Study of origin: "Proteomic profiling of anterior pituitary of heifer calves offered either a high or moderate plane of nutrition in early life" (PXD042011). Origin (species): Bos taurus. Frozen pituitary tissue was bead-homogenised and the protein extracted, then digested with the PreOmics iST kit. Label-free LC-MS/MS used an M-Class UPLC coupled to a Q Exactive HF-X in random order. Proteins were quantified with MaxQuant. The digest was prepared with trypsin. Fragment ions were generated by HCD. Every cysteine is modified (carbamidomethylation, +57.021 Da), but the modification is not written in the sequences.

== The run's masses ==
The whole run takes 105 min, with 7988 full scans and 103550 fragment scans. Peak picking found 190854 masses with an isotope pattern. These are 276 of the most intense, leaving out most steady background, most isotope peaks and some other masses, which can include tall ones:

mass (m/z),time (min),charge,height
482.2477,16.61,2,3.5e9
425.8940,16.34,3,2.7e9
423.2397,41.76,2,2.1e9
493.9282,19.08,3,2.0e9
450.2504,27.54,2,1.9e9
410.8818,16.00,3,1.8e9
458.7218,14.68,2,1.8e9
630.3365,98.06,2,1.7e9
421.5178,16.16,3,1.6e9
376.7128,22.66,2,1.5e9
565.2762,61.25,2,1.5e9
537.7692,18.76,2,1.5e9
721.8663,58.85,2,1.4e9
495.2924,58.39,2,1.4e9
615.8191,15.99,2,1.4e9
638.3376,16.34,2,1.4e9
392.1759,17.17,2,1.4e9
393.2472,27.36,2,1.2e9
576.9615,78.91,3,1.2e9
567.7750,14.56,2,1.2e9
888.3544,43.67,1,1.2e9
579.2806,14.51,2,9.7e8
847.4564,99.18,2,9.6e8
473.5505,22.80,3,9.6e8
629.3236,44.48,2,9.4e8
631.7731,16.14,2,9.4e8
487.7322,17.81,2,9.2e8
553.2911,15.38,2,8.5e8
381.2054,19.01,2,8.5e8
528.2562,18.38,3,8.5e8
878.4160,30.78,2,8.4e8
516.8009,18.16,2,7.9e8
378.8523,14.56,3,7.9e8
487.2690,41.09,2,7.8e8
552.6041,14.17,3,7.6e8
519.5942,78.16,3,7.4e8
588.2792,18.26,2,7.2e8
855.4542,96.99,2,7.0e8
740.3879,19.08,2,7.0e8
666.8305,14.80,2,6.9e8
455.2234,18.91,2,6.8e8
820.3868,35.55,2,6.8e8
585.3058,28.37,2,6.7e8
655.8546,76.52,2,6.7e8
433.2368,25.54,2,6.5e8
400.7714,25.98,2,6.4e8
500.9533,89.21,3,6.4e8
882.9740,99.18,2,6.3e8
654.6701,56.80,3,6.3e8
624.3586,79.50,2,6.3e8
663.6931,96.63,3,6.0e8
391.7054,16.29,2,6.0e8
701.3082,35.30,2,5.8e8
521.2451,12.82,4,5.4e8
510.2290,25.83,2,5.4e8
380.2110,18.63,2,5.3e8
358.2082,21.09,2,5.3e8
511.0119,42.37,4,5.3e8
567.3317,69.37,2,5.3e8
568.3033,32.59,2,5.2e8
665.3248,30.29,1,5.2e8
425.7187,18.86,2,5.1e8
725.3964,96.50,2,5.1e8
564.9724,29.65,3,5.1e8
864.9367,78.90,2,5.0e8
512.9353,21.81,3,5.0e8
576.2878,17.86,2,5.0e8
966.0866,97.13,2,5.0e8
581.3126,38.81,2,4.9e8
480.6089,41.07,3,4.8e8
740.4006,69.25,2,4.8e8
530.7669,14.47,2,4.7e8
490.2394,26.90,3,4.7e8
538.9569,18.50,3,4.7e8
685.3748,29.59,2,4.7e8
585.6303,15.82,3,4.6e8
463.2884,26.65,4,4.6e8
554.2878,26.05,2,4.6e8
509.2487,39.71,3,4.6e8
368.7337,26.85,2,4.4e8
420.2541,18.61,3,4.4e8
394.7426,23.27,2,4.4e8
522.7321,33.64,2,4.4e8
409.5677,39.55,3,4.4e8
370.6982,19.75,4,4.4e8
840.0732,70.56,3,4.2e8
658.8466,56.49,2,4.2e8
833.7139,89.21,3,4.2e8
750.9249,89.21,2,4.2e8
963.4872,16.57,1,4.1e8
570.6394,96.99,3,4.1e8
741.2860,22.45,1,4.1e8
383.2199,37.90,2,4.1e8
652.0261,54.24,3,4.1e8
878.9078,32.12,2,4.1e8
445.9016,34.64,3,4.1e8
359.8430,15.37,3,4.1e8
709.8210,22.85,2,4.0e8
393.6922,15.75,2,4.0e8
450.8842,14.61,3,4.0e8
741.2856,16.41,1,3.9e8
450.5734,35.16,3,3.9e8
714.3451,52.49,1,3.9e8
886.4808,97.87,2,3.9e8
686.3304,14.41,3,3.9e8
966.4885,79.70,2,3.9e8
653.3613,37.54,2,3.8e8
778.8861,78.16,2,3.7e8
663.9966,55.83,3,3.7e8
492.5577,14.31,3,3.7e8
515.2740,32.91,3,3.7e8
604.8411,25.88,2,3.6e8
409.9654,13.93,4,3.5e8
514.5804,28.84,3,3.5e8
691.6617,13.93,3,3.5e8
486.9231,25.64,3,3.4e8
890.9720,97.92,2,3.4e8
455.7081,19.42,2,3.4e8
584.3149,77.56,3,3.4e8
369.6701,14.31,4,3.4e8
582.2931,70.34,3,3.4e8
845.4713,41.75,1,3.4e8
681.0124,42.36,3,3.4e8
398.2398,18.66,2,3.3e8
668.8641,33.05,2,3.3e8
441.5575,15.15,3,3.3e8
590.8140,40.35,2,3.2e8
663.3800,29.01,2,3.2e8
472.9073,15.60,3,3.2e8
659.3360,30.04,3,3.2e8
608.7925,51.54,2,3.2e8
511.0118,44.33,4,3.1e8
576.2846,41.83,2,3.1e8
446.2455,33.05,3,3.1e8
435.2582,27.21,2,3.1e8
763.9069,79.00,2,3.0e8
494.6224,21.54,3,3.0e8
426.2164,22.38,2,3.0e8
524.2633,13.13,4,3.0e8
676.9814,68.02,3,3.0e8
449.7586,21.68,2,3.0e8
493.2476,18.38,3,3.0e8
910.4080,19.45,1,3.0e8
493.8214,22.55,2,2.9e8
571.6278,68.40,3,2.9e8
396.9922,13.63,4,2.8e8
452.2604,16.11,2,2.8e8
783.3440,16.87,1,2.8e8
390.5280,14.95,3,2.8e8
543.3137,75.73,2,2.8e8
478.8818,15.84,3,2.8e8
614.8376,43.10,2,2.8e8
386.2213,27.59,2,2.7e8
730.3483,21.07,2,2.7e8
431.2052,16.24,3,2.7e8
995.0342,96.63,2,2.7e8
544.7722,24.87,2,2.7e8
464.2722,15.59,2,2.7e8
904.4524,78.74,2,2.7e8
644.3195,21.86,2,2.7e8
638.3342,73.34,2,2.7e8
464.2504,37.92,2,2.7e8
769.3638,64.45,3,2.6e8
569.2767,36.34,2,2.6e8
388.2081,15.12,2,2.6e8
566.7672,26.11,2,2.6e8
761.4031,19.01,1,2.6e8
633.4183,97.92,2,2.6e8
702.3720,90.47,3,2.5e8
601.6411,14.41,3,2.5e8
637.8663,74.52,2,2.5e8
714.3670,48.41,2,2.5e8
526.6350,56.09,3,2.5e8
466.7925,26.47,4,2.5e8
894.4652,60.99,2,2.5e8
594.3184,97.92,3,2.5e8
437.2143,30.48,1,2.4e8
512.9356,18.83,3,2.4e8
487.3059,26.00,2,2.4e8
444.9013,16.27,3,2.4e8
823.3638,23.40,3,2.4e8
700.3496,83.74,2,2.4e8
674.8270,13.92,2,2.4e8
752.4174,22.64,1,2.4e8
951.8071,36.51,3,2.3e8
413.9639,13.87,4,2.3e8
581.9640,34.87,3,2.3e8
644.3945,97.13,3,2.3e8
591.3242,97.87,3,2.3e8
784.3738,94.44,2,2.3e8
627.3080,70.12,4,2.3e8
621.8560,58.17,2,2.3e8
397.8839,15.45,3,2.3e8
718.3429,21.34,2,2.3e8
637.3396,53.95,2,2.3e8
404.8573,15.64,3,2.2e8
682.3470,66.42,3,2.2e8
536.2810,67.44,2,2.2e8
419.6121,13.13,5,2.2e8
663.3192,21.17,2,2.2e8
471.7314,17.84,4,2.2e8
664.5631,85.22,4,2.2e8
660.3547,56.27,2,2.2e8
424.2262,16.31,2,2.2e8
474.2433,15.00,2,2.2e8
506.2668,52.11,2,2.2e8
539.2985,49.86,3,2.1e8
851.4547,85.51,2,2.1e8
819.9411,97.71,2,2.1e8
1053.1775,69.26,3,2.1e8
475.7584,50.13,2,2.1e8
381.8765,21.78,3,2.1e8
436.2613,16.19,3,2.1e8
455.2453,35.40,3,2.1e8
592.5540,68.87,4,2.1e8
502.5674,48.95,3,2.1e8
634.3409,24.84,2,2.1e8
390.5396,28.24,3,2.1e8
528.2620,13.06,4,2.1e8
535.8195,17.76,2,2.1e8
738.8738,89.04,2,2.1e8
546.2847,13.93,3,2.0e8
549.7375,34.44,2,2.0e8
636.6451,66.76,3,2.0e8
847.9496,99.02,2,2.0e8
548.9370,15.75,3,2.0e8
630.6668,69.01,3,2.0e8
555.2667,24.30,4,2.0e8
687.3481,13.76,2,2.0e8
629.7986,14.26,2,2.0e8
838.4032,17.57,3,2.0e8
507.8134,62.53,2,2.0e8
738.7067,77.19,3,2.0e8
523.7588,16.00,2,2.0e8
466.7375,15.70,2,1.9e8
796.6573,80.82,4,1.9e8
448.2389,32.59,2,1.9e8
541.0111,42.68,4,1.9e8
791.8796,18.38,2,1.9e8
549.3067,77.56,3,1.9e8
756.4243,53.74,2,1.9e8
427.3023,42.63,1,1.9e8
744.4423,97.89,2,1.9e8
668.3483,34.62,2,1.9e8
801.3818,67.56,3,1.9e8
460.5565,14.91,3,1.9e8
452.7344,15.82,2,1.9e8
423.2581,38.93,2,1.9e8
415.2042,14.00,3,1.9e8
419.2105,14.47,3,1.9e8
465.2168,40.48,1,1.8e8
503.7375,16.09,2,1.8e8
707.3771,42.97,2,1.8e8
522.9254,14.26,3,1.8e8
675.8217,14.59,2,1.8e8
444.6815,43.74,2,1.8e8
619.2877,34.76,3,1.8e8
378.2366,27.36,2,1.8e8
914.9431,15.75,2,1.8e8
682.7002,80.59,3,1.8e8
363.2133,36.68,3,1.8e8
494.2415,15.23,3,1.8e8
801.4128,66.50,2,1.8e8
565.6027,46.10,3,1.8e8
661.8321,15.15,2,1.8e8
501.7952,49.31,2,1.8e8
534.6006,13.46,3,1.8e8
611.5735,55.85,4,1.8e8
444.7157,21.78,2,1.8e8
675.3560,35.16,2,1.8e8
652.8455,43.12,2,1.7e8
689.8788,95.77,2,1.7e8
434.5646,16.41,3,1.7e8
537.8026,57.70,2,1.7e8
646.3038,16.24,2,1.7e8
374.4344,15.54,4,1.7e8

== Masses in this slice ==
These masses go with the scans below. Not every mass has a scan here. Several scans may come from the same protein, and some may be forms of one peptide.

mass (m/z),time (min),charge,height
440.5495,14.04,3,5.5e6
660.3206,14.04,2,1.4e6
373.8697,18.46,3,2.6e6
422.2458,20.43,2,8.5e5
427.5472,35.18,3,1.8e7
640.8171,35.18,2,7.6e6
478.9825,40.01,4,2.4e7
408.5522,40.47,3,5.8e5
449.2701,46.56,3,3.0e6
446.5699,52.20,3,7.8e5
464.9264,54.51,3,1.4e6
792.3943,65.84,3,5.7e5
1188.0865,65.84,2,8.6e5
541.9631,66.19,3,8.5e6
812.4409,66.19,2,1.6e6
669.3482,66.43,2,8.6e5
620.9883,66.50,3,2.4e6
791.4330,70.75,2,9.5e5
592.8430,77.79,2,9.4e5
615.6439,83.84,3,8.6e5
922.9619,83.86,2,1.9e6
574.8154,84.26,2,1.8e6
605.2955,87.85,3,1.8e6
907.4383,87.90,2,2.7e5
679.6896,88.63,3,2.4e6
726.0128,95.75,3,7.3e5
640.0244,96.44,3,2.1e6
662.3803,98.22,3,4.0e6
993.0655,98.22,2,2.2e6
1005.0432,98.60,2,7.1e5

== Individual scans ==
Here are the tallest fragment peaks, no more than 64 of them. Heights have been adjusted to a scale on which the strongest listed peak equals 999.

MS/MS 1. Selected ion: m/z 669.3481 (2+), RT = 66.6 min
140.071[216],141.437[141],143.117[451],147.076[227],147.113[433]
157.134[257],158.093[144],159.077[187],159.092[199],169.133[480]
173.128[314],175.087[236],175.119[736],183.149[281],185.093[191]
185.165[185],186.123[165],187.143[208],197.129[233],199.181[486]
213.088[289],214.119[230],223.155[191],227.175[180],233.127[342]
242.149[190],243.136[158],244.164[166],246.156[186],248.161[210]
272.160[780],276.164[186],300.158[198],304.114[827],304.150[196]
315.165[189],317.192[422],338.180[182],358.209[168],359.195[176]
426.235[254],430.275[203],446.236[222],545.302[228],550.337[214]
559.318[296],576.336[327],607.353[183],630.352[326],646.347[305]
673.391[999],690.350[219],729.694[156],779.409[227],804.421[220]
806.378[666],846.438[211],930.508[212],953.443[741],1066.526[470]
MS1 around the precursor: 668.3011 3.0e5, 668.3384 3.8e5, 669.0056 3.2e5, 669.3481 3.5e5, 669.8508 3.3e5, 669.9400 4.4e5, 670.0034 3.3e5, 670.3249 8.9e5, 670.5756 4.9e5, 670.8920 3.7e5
Labelled peaks: y1 +R at 175.119, y2 +A at 246.156, y3 +A at 317.192, y4 +I at 430.275, y5 +D at 545.302, y6 +T at 646.347, y7 +C at 806.378, y8 +F at 953.443, y9 +L at 1066.526, b2 +TG at 159.077, b3 +I at 272.160, y1-17 at 158.093, y6-17^2+ at 315.165, a3 at 244.164
Putative peptide: TGILFCTDIAAR
Confidence: very high

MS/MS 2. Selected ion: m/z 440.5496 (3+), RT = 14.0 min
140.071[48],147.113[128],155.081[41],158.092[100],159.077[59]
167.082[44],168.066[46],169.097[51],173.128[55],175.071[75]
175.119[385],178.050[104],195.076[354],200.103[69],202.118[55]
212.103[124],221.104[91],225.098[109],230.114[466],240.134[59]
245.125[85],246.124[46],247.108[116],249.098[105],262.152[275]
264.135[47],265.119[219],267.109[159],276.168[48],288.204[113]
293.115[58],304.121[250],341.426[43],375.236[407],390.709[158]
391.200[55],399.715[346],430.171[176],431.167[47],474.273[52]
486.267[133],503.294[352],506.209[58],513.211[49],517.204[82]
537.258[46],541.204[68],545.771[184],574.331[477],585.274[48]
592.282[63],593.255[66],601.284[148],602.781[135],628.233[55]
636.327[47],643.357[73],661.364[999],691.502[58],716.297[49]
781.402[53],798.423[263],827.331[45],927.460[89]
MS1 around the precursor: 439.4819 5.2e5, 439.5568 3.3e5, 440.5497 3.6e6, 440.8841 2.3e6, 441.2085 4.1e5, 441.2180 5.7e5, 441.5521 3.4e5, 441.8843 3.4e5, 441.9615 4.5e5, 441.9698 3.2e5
Labelled peaks: y1 +R at 175.119, y2 +S at 262.152, y3 +I at 375.236, y4 +Q at 503.294, y5 +A at 574.331, y6 +S at 661.364, y7 +H at 798.423, y7^2+ at 399.715, y8 +E at 927.460, y9^2+ +Y at 545.771, b2 +TQ at 230.114, y1-17 at 158.092, y2-17 at 245.125, y4-17 at 486.267, y6-18 at 643.357, y7-17 at 781.402, y7-18^2+ at 390.709, y7-17^2+ at 391.200, y9-17^2+ at 537.258, y10-17^2+ at 601.284, b2-18 at 212.103, a2 at 202.118, int(SA) at 159.077, int(AQ) at 200.103, int(HS) at 225.098, int(EH-18) at 249.098, int(YE-28) at 265.119, int(EH) at 267.109, int(YE) at 293.115, int(YEH) at 430.171, int(YEHS) at 517.204
Putative peptide: TQYEHSAQISR
Confidence: very high

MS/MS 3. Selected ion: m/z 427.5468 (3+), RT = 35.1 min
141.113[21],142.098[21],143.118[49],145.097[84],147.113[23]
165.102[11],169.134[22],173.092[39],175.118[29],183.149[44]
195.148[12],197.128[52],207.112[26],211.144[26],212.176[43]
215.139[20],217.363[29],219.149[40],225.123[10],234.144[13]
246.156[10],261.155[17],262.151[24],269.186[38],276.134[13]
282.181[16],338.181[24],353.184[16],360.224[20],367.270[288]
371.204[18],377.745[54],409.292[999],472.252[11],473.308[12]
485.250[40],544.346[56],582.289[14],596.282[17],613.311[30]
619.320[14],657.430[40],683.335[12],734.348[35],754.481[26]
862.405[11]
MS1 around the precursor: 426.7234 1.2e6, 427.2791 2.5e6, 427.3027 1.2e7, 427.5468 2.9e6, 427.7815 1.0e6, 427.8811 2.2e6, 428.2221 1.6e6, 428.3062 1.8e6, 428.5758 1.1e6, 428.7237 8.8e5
Labelled peaks: y1 +K at 147.113, y2 +S at 234.144, y3 +H at 371.204, y4 +T at 472.252, y5 +F at 619.320, y6 +D at 734.348, y7 +Q at 862.405, b2 +TA at 173.092, a2 at 145.097
Putative peptide: TAVFQDFTHSK
Confidence: high
Probable second peptide in the scan: VPLAIVNK/2 at m/z 427.28, with b2 at 197.128, y2 at 261.155, y3 at 360.224, y4 at 473.308, y5 at 544.346, y6 at 657.430, y7 at 754.481

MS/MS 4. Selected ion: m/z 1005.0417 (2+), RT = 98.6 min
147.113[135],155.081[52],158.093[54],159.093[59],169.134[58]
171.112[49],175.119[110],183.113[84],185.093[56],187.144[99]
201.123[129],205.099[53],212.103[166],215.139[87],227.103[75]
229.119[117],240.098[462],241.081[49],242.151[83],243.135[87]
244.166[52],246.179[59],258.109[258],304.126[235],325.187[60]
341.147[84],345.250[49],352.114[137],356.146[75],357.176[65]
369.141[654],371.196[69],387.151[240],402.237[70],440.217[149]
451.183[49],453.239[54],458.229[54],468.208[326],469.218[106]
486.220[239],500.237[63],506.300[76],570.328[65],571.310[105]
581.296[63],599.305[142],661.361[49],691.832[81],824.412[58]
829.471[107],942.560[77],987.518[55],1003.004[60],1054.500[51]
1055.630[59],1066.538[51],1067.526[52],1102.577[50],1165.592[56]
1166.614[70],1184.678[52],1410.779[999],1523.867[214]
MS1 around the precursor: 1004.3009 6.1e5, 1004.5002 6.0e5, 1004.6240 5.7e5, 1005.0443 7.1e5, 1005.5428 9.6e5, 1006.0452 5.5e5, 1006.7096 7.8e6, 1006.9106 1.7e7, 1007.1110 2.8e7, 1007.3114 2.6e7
Labelled peaks: y1 +K at 147.113, y2 +V at 246.179, y3 +V at 345.250, y7 at 829.471, y8 +L at 942.560, y10 +EI at 1184.678, y12 +PE at 1410.779, y13 +L at 1523.867, b2 +EQ at 258.109, b3 +E at 387.151, b4 +V at 486.220, b5 +L at 599.305, b9 at 1067.526, b2-18 at 240.098, b2-17 at 241.081, b3-18 at 369.141, b4-18 at 468.208, b5-18 at 581.296, a5 at 571.310, int(EV-28) at 201.123, int(EI-28) at 215.139, int(PE) at 227.103, int(EV) at 229.119, int(QL) at 242.151, int(EI) at 243.135, int(PEE) at 356.146, int(QEV) at 357.176
Putative peptide: EQEVLPEEILNQLEVVK
Confidence: very high

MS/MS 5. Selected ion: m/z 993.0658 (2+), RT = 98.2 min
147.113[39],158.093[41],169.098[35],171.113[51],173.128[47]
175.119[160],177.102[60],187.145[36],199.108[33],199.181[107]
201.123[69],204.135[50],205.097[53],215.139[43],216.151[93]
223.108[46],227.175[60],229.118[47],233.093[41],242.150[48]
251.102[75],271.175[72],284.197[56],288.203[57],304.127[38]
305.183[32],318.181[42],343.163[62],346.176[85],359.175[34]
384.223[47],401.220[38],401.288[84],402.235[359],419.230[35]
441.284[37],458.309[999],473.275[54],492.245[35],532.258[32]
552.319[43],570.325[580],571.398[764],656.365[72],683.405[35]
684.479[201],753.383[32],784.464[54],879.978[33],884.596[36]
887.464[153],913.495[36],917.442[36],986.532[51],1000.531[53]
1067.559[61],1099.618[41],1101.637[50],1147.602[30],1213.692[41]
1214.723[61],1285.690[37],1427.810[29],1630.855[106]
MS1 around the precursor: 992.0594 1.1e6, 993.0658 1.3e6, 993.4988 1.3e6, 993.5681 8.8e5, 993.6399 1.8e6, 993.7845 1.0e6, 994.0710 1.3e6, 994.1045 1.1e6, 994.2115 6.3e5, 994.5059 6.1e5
Labelled peaks: y1 +K at 147.113, y9 at 887.464, y10 +V at 986.532, y11 +I at 1099.618, y12 +W at 1285.690, y15 +PFT at 1630.855, y16^2+ +K at 879.978, b2 +LL at 227.175, b6-17 at 683.405, a2 at 199.181
Putative peptide: LLKPFTWIVPGVLMGGEK
Confidence: high

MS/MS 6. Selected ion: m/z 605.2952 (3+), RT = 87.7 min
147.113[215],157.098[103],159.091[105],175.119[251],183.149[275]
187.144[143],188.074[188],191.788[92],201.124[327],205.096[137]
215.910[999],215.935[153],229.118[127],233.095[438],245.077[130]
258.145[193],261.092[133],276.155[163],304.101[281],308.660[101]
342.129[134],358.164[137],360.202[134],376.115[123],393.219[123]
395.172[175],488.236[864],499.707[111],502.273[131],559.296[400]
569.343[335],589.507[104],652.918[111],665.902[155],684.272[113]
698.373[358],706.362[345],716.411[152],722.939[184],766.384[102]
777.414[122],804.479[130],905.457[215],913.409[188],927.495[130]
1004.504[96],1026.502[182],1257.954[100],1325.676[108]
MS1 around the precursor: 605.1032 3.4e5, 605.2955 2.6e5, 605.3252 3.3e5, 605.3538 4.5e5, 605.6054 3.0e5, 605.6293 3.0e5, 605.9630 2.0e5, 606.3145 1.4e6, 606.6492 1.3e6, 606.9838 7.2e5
Labelled peaks: y1 +K at 147.113, y5 at 684.272, y7 +TK at 913.409, y8 +L at 1026.502, y11 +LSV at 1325.676, b2 +ME at 261.092, b3 +D at 376.115, a2 at 233.095
Putative peptide: MEDILSVLTKDDCFK
Confidence: high

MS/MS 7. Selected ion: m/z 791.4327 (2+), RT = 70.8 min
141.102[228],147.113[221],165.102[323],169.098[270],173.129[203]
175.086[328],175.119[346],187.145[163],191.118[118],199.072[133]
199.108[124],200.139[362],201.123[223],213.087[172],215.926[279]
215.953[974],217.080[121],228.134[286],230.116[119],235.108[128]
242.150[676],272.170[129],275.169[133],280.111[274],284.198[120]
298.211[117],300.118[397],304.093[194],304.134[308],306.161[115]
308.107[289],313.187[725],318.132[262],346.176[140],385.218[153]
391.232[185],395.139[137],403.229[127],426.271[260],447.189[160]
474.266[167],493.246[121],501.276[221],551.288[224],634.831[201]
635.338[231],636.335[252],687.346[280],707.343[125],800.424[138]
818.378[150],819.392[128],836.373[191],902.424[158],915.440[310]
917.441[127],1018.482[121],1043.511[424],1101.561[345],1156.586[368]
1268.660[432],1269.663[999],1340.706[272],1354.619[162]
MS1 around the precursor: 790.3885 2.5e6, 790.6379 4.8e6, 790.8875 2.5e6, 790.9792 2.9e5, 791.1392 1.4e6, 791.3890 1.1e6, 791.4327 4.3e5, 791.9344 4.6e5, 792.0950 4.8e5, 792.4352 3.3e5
Labelled peaks: y1 +R at 175.119, y2 +P at 272.170, y5 +AAS at 501.276, y7 +GE at 687.346, y8 +L at 800.424, y9 +D at 915.440, y10 +Q at 1043.511, y11 +L at 1156.586, y12 +L at 1269.663, y12^2+ at 635.338, y13 +A at 1340.706, b2 +LQ at 242.150, b3 +A at 313.187, b4 +L at 426.271, int(ALL) at 298.211
Putative peptide: LQALLQDLGEAASPR
Confidence: very high

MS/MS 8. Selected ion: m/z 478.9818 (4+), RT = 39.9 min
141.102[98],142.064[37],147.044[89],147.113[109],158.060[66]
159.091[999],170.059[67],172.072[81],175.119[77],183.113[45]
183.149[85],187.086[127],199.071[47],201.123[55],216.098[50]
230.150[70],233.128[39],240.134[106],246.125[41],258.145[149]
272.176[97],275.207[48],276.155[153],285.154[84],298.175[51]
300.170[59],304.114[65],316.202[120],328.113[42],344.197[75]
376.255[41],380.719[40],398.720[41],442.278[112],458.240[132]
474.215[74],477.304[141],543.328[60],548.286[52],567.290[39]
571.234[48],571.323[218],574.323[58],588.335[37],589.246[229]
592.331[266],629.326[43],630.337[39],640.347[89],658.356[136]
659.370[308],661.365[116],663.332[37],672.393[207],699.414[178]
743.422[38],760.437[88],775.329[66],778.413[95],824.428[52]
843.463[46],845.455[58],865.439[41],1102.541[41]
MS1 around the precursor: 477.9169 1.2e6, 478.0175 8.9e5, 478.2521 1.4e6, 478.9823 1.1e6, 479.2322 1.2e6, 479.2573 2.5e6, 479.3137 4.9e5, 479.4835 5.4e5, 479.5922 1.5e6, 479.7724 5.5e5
Labelled peaks: y1 +R at 175.119, y2 +P at 272.176, y4 +LG at 442.278, y8^2+ at 398.720, y8-18 at 778.413
Putative peptide: VDSPGLTESCAAAPDLGPR
Confidence: very low

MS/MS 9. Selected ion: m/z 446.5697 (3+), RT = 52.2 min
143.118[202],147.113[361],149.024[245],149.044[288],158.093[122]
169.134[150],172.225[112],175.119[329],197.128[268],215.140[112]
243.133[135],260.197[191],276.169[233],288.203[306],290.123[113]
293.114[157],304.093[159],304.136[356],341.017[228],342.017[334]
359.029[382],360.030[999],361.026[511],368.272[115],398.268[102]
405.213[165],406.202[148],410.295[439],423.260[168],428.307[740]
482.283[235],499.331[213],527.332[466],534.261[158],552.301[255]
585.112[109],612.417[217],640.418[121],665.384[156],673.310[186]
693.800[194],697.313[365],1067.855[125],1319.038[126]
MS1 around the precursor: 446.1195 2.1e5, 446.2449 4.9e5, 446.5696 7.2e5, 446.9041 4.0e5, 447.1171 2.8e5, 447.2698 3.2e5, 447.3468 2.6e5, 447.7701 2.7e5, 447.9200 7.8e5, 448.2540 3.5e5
Labelled peaks: y1 +K at 147.113, y2 +I at 260.197, y3 +Y at 423.260, y4 +E at 552.301, y5 +I at 665.384, b6 at 673.310
Putative peptide: DNKDSLIEYIK
Confidence: high

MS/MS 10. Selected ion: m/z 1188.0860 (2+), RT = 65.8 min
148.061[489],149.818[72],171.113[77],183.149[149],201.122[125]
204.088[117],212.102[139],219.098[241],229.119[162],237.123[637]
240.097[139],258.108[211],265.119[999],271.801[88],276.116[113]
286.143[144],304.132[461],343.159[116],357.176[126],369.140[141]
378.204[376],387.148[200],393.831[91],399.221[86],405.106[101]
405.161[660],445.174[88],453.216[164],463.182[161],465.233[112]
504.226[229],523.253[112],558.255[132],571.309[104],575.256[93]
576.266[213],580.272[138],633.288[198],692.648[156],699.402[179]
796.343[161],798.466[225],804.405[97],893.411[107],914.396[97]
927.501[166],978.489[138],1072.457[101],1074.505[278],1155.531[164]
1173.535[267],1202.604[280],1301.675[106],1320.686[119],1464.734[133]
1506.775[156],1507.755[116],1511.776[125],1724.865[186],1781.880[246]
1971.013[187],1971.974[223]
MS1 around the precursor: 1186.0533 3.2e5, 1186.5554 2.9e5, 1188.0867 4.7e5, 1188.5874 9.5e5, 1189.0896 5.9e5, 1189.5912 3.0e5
Labelled peaks: y1 +E at 148.061, y2 +A at 219.098, y3 +G at 276.116, y4 +E at 405.161, y5 +V at 504.226, y6 +A at 575.256, y11 at 1074.505, y12 +K at 1202.604, y13 +V at 1301.675, y14 +Y at 1464.734, y16 +PY at 1724.865, y17 +G at 1781.880, b2 +TY at 265.119, b3 +L at 378.204, b4 +S at 465.233, b10 at 1173.535, b13 +KPI at 1511.776, b18 at 1971.013, y3-18 at 258.108, y4-18 at 387.148, b5-18 at 576.266, b6-18 at 633.288, b8-18 at 893.411, b10-18 at 1155.531, a2 at 237.123, int(AV) at 171.113, int(LS) at 201.122, int(VE) at 229.119, int(AVEG) at 357.176, int(PIST) at 399.221, int(PYYV) at 523.253, int(PISTTA) at 571.309
Putative peptide: TYLSEGPYYVKPISTTAVEGAE
Confidence: very high

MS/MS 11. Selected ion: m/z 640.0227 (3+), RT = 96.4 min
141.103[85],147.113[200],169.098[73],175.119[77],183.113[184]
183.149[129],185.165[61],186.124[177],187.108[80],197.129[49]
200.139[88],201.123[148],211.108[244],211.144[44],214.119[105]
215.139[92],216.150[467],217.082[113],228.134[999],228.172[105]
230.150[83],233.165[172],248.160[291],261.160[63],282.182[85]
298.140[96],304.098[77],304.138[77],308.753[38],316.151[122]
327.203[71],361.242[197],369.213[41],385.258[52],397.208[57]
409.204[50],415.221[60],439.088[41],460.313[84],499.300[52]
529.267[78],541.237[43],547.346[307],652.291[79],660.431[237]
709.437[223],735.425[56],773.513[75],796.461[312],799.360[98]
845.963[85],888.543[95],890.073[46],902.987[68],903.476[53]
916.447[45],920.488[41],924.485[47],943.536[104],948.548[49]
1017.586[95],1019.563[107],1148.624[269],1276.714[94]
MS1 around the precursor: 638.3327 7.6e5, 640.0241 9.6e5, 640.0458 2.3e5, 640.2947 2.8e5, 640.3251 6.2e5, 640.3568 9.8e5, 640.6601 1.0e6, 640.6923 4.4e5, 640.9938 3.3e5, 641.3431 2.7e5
Labelled peaks: y1 +K at 147.113, y2 +T at 248.160, y3 +L at 361.242, y4 +V at 460.313, y5 +S at 547.346, y6 +L at 660.431, y7 +I at 773.513, y8 +D at 888.543, y9 +E at 1017.586, y10 +M at 1148.624, y11 +K at 1276.714, y15^2+ at 845.963, y16^2+ +N at 902.987, b2 +IN at 228.134, b3 +V at 327.203, y2-18 at 230.150, b2-17 at 211.108, b4-17 at 397.208, a2 at 200.139, int(VS-18) at 169.098, int(LS-18) at 183.113, int(NV-28) at 186.124, int(VS) at 187.108, int(LT-18) at 197.129, int(LS) at 201.123, int(NV) at 214.119, int(LT) at 215.139, int(SE) at 217.082, int(VK) at 228.172, int(VSE-18) at 298.140, int(VSE) at 316.151, int(VSEV) at 415.221
Putative peptide: INVSEVKMEDILSVLTK
Confidence: very high

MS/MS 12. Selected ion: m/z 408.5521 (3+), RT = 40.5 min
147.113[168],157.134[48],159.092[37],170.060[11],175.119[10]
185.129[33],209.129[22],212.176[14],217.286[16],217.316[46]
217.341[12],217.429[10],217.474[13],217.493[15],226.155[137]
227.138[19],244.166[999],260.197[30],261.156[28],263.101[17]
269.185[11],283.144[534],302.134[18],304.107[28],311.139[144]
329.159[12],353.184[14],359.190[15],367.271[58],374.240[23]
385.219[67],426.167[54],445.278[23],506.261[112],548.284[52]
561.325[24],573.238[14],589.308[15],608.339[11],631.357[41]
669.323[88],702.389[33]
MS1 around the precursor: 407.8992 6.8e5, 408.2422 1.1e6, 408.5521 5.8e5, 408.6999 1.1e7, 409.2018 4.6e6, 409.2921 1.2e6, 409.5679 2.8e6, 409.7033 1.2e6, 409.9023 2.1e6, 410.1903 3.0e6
Labelled peaks: y1 +K at 147.113, y2 +N at 261.156, y3 +L at 374.240, y4 +A at 445.278, b2 +KP at 226.155, b2-17 at 209.129
Putative peptide: KPFDYQALNK
Confidence: high

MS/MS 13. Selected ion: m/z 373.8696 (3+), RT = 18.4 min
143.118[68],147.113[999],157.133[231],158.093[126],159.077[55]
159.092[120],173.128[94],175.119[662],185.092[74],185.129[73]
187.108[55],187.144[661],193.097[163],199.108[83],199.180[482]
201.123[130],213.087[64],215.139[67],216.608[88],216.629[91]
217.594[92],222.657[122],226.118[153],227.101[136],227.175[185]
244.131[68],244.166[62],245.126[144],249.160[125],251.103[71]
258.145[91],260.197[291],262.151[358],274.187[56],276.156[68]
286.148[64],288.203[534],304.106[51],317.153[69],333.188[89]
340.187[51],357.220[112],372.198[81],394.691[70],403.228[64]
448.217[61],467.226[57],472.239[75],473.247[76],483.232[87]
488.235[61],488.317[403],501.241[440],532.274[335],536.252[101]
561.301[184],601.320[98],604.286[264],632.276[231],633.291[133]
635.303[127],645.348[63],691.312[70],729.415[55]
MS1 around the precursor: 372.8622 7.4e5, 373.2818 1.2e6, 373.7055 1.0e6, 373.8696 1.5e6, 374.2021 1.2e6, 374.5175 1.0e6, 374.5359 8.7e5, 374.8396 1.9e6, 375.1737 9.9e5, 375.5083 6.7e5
Labelled peaks: y1 +R at 175.119, y2 +S at 262.151, y4 +LL at 488.317, b2 +ER at 286.148, b4 +SQ at 501.241, b5 +M at 632.276, b8^2+ +LLS at 473.247, y1-17 at 158.093, y2-17 at 245.126, y3-18 at 357.220, y6-18 at 729.415, b4-18 at 483.232, a5 at 604.286, int(RSQ) at 372.198
Putative peptide: ERSQMLLSR
Confidence: very high

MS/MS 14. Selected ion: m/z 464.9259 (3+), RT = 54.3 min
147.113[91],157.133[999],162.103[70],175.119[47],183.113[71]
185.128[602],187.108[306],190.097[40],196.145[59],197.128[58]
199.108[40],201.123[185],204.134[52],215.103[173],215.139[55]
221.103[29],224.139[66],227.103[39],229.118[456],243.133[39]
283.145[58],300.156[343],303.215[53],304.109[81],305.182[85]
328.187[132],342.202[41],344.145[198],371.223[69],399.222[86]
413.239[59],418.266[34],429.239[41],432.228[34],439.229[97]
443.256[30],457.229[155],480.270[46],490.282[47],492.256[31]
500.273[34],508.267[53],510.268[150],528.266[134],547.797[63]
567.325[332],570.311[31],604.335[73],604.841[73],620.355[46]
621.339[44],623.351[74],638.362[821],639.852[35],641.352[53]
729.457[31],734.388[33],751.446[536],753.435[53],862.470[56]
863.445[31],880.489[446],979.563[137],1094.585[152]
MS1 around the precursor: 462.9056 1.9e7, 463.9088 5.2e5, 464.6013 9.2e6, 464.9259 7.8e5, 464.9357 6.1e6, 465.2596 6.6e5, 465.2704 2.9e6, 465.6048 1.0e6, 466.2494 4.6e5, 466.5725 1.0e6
Labelled peaks: none made
Putative peptide: unknown

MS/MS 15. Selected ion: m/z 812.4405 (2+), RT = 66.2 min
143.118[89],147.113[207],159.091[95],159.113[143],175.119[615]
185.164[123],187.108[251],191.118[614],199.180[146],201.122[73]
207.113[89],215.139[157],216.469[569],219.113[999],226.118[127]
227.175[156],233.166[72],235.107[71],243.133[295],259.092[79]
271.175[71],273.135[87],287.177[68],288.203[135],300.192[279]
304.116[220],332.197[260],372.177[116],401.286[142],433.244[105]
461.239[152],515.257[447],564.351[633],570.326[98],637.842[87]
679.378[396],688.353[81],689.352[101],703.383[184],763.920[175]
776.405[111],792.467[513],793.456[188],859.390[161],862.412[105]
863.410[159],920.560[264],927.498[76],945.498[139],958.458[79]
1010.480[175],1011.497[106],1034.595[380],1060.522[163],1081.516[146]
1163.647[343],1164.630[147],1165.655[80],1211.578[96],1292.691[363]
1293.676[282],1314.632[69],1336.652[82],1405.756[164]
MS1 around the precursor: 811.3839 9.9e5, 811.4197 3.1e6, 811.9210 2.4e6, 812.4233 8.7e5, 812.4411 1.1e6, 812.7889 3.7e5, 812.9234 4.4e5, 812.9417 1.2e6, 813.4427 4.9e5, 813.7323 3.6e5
Labelled peaks: y1 +R at 175.119, y2 +I at 288.203, y3 +I at 401.286, y4 +Y at 564.351, y5 +D at 679.378, y6 +L at 792.467, y7 +K at 920.560, y8 +N at 1034.595, y9 +E at 1163.647, y10 +E at 1292.691, y11 +L at 1405.756, y11^2+ at 703.383, b2 +AF at 219.113, b3 +L at 332.197, b4 +E at 461.239, b8 at 945.498, b9 +D at 1060.522, b11 +YI at 1336.652, y2-17 at 271.175, y10-18^2+ at 637.842, b8-18 at 927.498, a2 at 191.118, a4 at 433.244, int(II-28) at 199.180, int(LE-28) at 215.139, int(II) at 227.175, int(LE) at 243.133, int(EE) at 259.092, int(LEE) at 372.177
Putative peptide: AFLEENKLDYIIR
Confidence: very high

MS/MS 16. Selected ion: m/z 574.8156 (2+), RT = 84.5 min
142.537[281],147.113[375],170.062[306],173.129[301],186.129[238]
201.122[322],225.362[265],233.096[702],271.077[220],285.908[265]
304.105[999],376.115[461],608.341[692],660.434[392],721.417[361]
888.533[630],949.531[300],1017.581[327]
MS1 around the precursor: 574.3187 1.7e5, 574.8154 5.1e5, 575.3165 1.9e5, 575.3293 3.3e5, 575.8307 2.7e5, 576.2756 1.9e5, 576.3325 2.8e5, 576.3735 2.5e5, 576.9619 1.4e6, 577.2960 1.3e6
Compared with scan 6, the neutral mass is about 665.25 Da lighter. The peaks in common include that scan's b3 and y1. Shifted by that mass: scan 6's y11 to 660.434 (y6 here).
Labelled peaks: y1 +K at 147.113, y6 at 660.434, y8 +DI at 888.533, y9 +E at 1017.581, b3 +MED at 376.115, a2 at 233.096
Putative peptide: MEDILSVLTK
Confidence: very high

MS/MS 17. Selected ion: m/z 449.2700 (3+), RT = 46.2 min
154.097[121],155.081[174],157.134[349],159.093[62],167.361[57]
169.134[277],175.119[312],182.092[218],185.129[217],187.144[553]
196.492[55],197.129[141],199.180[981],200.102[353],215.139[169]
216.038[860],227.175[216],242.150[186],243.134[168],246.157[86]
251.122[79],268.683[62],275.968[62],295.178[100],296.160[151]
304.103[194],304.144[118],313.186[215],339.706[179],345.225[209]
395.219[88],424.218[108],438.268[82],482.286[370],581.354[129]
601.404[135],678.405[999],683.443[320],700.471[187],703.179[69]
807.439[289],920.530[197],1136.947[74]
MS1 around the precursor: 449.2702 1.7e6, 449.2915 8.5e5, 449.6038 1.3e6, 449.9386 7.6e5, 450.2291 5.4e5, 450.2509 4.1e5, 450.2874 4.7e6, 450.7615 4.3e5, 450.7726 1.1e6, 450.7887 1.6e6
Labelled peaks: y1 +R at 175.119, y2 +A at 246.157, y3 +V at 345.225, y4 +H at 482.286, y5 +V at 581.354, y6 +P at 678.405, y6^2+ at 339.706, y8 +LE at 920.530, b2 +LL at 227.175, y7-18^2+ at 395.219, a2 at 199.180, int(AL-28) at 157.134, int(PV-28) at 169.134, int(AL) at 185.129, int(PV) at 197.129, int(QA) at 200.102, int(LE-28) at 215.139, int(LQ) at 242.150, int(LE) at 243.134, int(LQA) at 313.186
Putative peptide: LLQALEPVHVAR
Confidence: very high

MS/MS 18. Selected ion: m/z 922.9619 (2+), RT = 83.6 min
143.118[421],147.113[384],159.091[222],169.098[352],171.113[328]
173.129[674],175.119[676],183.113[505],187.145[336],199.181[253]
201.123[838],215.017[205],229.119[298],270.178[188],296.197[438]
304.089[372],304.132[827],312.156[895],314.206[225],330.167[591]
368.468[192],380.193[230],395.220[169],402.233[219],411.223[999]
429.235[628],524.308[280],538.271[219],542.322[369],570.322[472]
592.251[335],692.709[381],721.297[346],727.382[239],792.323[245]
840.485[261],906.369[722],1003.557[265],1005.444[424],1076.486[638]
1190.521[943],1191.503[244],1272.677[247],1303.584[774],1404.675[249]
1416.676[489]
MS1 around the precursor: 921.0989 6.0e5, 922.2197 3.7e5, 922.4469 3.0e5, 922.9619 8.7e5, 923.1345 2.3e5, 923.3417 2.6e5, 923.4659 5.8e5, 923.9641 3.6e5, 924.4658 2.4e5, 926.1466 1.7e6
Labelled peaks: y1 +R at 175.119, y4 +CQE at 592.251, y5 +E at 721.297, y6 +A at 792.323, y7 +N at 906.369, y8 +V at 1005.444, y9 +A at 1076.486, y10 +N at 1190.521, y12 +IL at 1416.676, b2 +DL at 229.119, b3 +T at 330.167, b4 +V at 429.235, b5 +I at 542.322, b8 +LNA at 840.485, b3-18 at 312.156, b4-18 at 411.223, b5-18 at 524.308, a2 at 201.123, int(AV-28) at 143.118, int(AV) at 171.113, int(LTV-18) at 296.197, int(LTV) at 314.206
Putative peptide: DLTVILNAVNAECQER
Confidence: very high

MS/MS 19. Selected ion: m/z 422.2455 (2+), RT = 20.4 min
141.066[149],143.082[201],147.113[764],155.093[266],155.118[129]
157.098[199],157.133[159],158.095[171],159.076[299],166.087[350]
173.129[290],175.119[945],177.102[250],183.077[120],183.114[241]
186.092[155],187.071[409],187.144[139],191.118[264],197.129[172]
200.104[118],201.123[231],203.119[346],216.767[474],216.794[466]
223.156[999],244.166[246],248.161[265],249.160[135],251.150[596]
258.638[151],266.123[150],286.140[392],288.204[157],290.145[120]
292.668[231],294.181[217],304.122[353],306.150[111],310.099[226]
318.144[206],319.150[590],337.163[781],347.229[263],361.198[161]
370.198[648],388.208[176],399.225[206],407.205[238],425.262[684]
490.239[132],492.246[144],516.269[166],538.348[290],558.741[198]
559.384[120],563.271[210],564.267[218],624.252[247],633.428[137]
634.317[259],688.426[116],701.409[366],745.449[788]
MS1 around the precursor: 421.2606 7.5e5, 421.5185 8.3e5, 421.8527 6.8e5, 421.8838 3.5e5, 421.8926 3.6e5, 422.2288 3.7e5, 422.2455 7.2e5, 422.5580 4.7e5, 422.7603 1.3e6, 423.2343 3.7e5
Labelled peaks: y1 +R at 175.119, y2 +L at 288.204, y3 +H at 425.262, y4 +I at 538.348, y5 +Y at 701.409, b2 +AA at 143.082, y1-17 at 158.095
Putative peptide: AAYIHLR
Confidence: very high

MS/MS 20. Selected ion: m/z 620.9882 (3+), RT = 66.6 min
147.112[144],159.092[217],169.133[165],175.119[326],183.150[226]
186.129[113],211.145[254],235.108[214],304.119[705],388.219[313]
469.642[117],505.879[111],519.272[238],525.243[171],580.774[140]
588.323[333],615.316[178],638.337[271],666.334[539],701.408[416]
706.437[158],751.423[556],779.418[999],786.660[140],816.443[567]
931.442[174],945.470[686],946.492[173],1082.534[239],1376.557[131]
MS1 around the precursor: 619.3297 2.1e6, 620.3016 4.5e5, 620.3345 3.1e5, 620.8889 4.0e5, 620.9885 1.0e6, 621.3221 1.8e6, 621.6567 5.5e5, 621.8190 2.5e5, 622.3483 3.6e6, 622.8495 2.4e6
Labelled peaks: y1 +R at 175.119, y4 +WNI at 588.323, y5 +L at 701.408, y6 +D at 816.443, y7 +E at 945.470, y8 +H at 1082.534, b4 at 519.272, b5 +F at 666.334, b6 +I at 779.418, b9^2+ +HED at 580.774, a5 at 638.337, a6 at 751.423, p-17^3+ at 615.316, W immonium at 159.092
Putative peptide: RFNTFIHEDLWNIR
Confidence: very high

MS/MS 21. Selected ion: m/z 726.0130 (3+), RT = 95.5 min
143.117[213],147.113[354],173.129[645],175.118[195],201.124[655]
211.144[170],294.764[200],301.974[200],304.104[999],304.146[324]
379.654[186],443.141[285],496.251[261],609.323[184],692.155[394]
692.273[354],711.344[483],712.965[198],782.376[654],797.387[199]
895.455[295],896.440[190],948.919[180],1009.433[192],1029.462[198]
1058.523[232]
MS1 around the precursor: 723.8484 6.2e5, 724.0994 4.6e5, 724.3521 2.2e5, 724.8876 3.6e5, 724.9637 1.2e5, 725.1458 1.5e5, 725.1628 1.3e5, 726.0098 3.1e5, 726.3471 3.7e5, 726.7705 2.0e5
Labelled peaks: y1 +R at 175.118, y4 +YAS at 496.251, y6 +NT at 711.344, y7 +A at 782.376, y8 +L at 895.455, y9 +Y at 1058.523, b2 +SL at 201.124, a2 at 173.129, int(PDDD) at 443.141
Putative peptide: SLTPDDDVFQYLANTYASR
Confidence: high

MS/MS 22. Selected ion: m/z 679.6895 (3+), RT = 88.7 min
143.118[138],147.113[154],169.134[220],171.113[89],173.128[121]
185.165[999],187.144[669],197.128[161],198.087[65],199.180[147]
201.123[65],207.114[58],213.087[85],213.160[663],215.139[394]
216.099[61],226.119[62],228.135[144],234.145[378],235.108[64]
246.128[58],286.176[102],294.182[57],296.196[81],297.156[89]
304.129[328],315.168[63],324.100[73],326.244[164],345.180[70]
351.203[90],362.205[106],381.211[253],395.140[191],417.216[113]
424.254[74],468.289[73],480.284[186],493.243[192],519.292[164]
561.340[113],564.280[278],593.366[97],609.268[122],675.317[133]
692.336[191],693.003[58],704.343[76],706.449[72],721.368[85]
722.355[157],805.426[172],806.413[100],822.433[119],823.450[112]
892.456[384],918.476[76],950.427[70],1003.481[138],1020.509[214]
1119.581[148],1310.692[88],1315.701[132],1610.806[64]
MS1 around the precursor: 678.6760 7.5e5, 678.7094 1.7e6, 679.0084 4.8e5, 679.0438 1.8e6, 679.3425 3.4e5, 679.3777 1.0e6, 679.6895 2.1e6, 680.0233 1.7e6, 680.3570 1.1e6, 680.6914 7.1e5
Labelled peaks: y1 +K at 147.113, y2 +S at 234.145, y3 +Q at 362.205, y4 +M at 493.243, y5 +A at 564.280, y6 +Q at 692.336, y7 +L at 805.426, y8 +S at 892.456, y9 +Q at 1020.509, y10 +V at 1119.581, y12 +PV at 1315.701, b2 +TL at 215.139, b3 +A at 286.176, b5 +YC at 609.268, b6 +I at 722.355, b8 +PV at 918.476, y3-17 at 345.180, y6-17 at 675.317, y9-17 at 1003.481, b2-18 at 197.128, b6-18 at 704.343, a2 at 187.144, int(SL-28) at 173.128, int(QS-18) at 198.087, int(SL) at 201.123, int(AY-28) at 207.114, int(QS) at 216.099, int(VQ) at 228.135, int(AY) at 235.108, int(PVV) at 296.196, int(VQS-18) at 297.156, int(VQS) at 315.168, int(YC) at 324.100, int(AYC) at 395.140, int(PVVQ) at 424.254
Putative peptide: TLAYCIPVVQSLQAMQSK
Confidence: very high

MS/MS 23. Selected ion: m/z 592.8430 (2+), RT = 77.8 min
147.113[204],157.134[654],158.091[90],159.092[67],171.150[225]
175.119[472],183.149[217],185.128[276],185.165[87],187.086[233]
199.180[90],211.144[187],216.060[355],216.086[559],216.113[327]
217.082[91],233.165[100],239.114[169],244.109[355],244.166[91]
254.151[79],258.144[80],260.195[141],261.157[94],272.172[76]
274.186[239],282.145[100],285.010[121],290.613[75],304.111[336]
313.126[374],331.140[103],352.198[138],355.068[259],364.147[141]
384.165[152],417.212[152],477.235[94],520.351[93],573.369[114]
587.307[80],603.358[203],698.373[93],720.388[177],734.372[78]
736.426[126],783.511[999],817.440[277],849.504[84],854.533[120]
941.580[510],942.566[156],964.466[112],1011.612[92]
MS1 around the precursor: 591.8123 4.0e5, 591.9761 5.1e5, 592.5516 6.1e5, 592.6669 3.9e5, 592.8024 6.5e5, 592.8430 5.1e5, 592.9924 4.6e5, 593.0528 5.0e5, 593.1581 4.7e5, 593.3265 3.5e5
Labelled peaks: y1 +R at 175.119, y5 at 573.369, y7 +PI at 783.511, y9 +SA at 941.580, b2 +GW at 244.109, b3 +S at 331.140, y1-17 at 158.091, b3-18 at 313.126, b4-18 at 384.165, a2 at 216.113, W immonium at 159.092
Putative peptide: GWSAPILTLAR
Confidence: very high

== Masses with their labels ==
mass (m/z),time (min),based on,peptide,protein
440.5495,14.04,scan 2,TQYEHSAQISR,a variant or close relative of SEC14L2
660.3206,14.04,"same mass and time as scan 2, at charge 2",TQYEHSAQISR,a variant or close relative of SEC14L2
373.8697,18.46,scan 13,ERSQMLLSR,NIPSNAP1
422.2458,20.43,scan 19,AAYIHLR,PPP5C
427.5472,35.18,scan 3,TAVFQDFTHSK,DDX31
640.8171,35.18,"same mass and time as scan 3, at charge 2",TAVFQDFTHSK,DDX31
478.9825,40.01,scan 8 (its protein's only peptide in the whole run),VDSPGLTESCAAAPDLGPR (only a guess),"TNRC18, if the peptide is right (rests on one peptide)"
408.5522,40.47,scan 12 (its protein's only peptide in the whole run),KPFDYQALNK,FAT2 (rests on one peptide)
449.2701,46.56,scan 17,LLQALEPVHVAR,PSMD5
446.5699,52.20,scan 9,DNKDSLIEYIK,CPM
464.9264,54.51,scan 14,unknown,-
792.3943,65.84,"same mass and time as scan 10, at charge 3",TYLSEGPYYVKPISTTAVEGAE,PSMD5
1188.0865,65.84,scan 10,TYLSEGPYYVKPISTTAVEGAE,PSMD5
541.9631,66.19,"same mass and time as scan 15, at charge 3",AFLEENKLDYIIR,PPP5C
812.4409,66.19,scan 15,AFLEENKLDYIIR,PPP5C
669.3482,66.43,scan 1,TGILFCTDIAAR,DDX31
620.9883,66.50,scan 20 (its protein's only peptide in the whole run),RFNTFIHEDLWNIR,RNASE4 (rests on one peptide)
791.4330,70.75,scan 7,LQALLQDLGEAASPR,HEXD
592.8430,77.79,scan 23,GWSAPILTLAR,RUFY1
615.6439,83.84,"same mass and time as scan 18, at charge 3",DLTVILNAVNAECQER,DDX31
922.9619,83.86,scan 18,DLTVILNAVNAECQER,DDX31
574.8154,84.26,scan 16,MEDILSVLTK,DDX31
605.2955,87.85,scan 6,MEDILSVLTKDDCFK,DDX31
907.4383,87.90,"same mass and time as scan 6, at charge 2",MEDILSVLTKDDCFK,DDX31
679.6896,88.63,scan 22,TLAYCIPVVQSLQAMQSK,DDX31
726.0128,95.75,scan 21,SLTPDDDVFQYLANTYASR,CPM
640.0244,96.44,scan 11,INVSEVKMEDILSVLTK,DDX31
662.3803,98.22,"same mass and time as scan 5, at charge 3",LLKPFTWIVPGVLMGGEK,DDX31
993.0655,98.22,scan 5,LLKPFTWIVPGVLMGGEK,DDX31
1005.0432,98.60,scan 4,EQEVLPEEILNQLEVVK,CXHXorf38

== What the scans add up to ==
- Scans 1, 3, 5, 6, 11, 16, 18 and 22: 8 peptides of ATP-dependent RNA helicase (DDX31, A0AAA9RRF7). These scans cover residues 184-201, 230-247, 303-318, 470-492 and 550-571 of its 736 residues.
- Scans 9 and 21: 2 peptides of Carboxypeptidase M (CPM, A7MBD9). These scans cover residues 214-232 and 298-308 of its 442 residues.
- Scans 10 and 17: 2 peptides of 26S proteasome non-ATPase regulatory subunit 5 (PSMD5, Q0P5A6). These scans cover residues 71-82 and 482-503 of its 503 residues.
- Scans 15 and 19: 2 peptides of Serine/threonine-protein phosphatase (PPP5C, F1N719). These scans cover residues 413-425 and 459-465 of its 499 residues.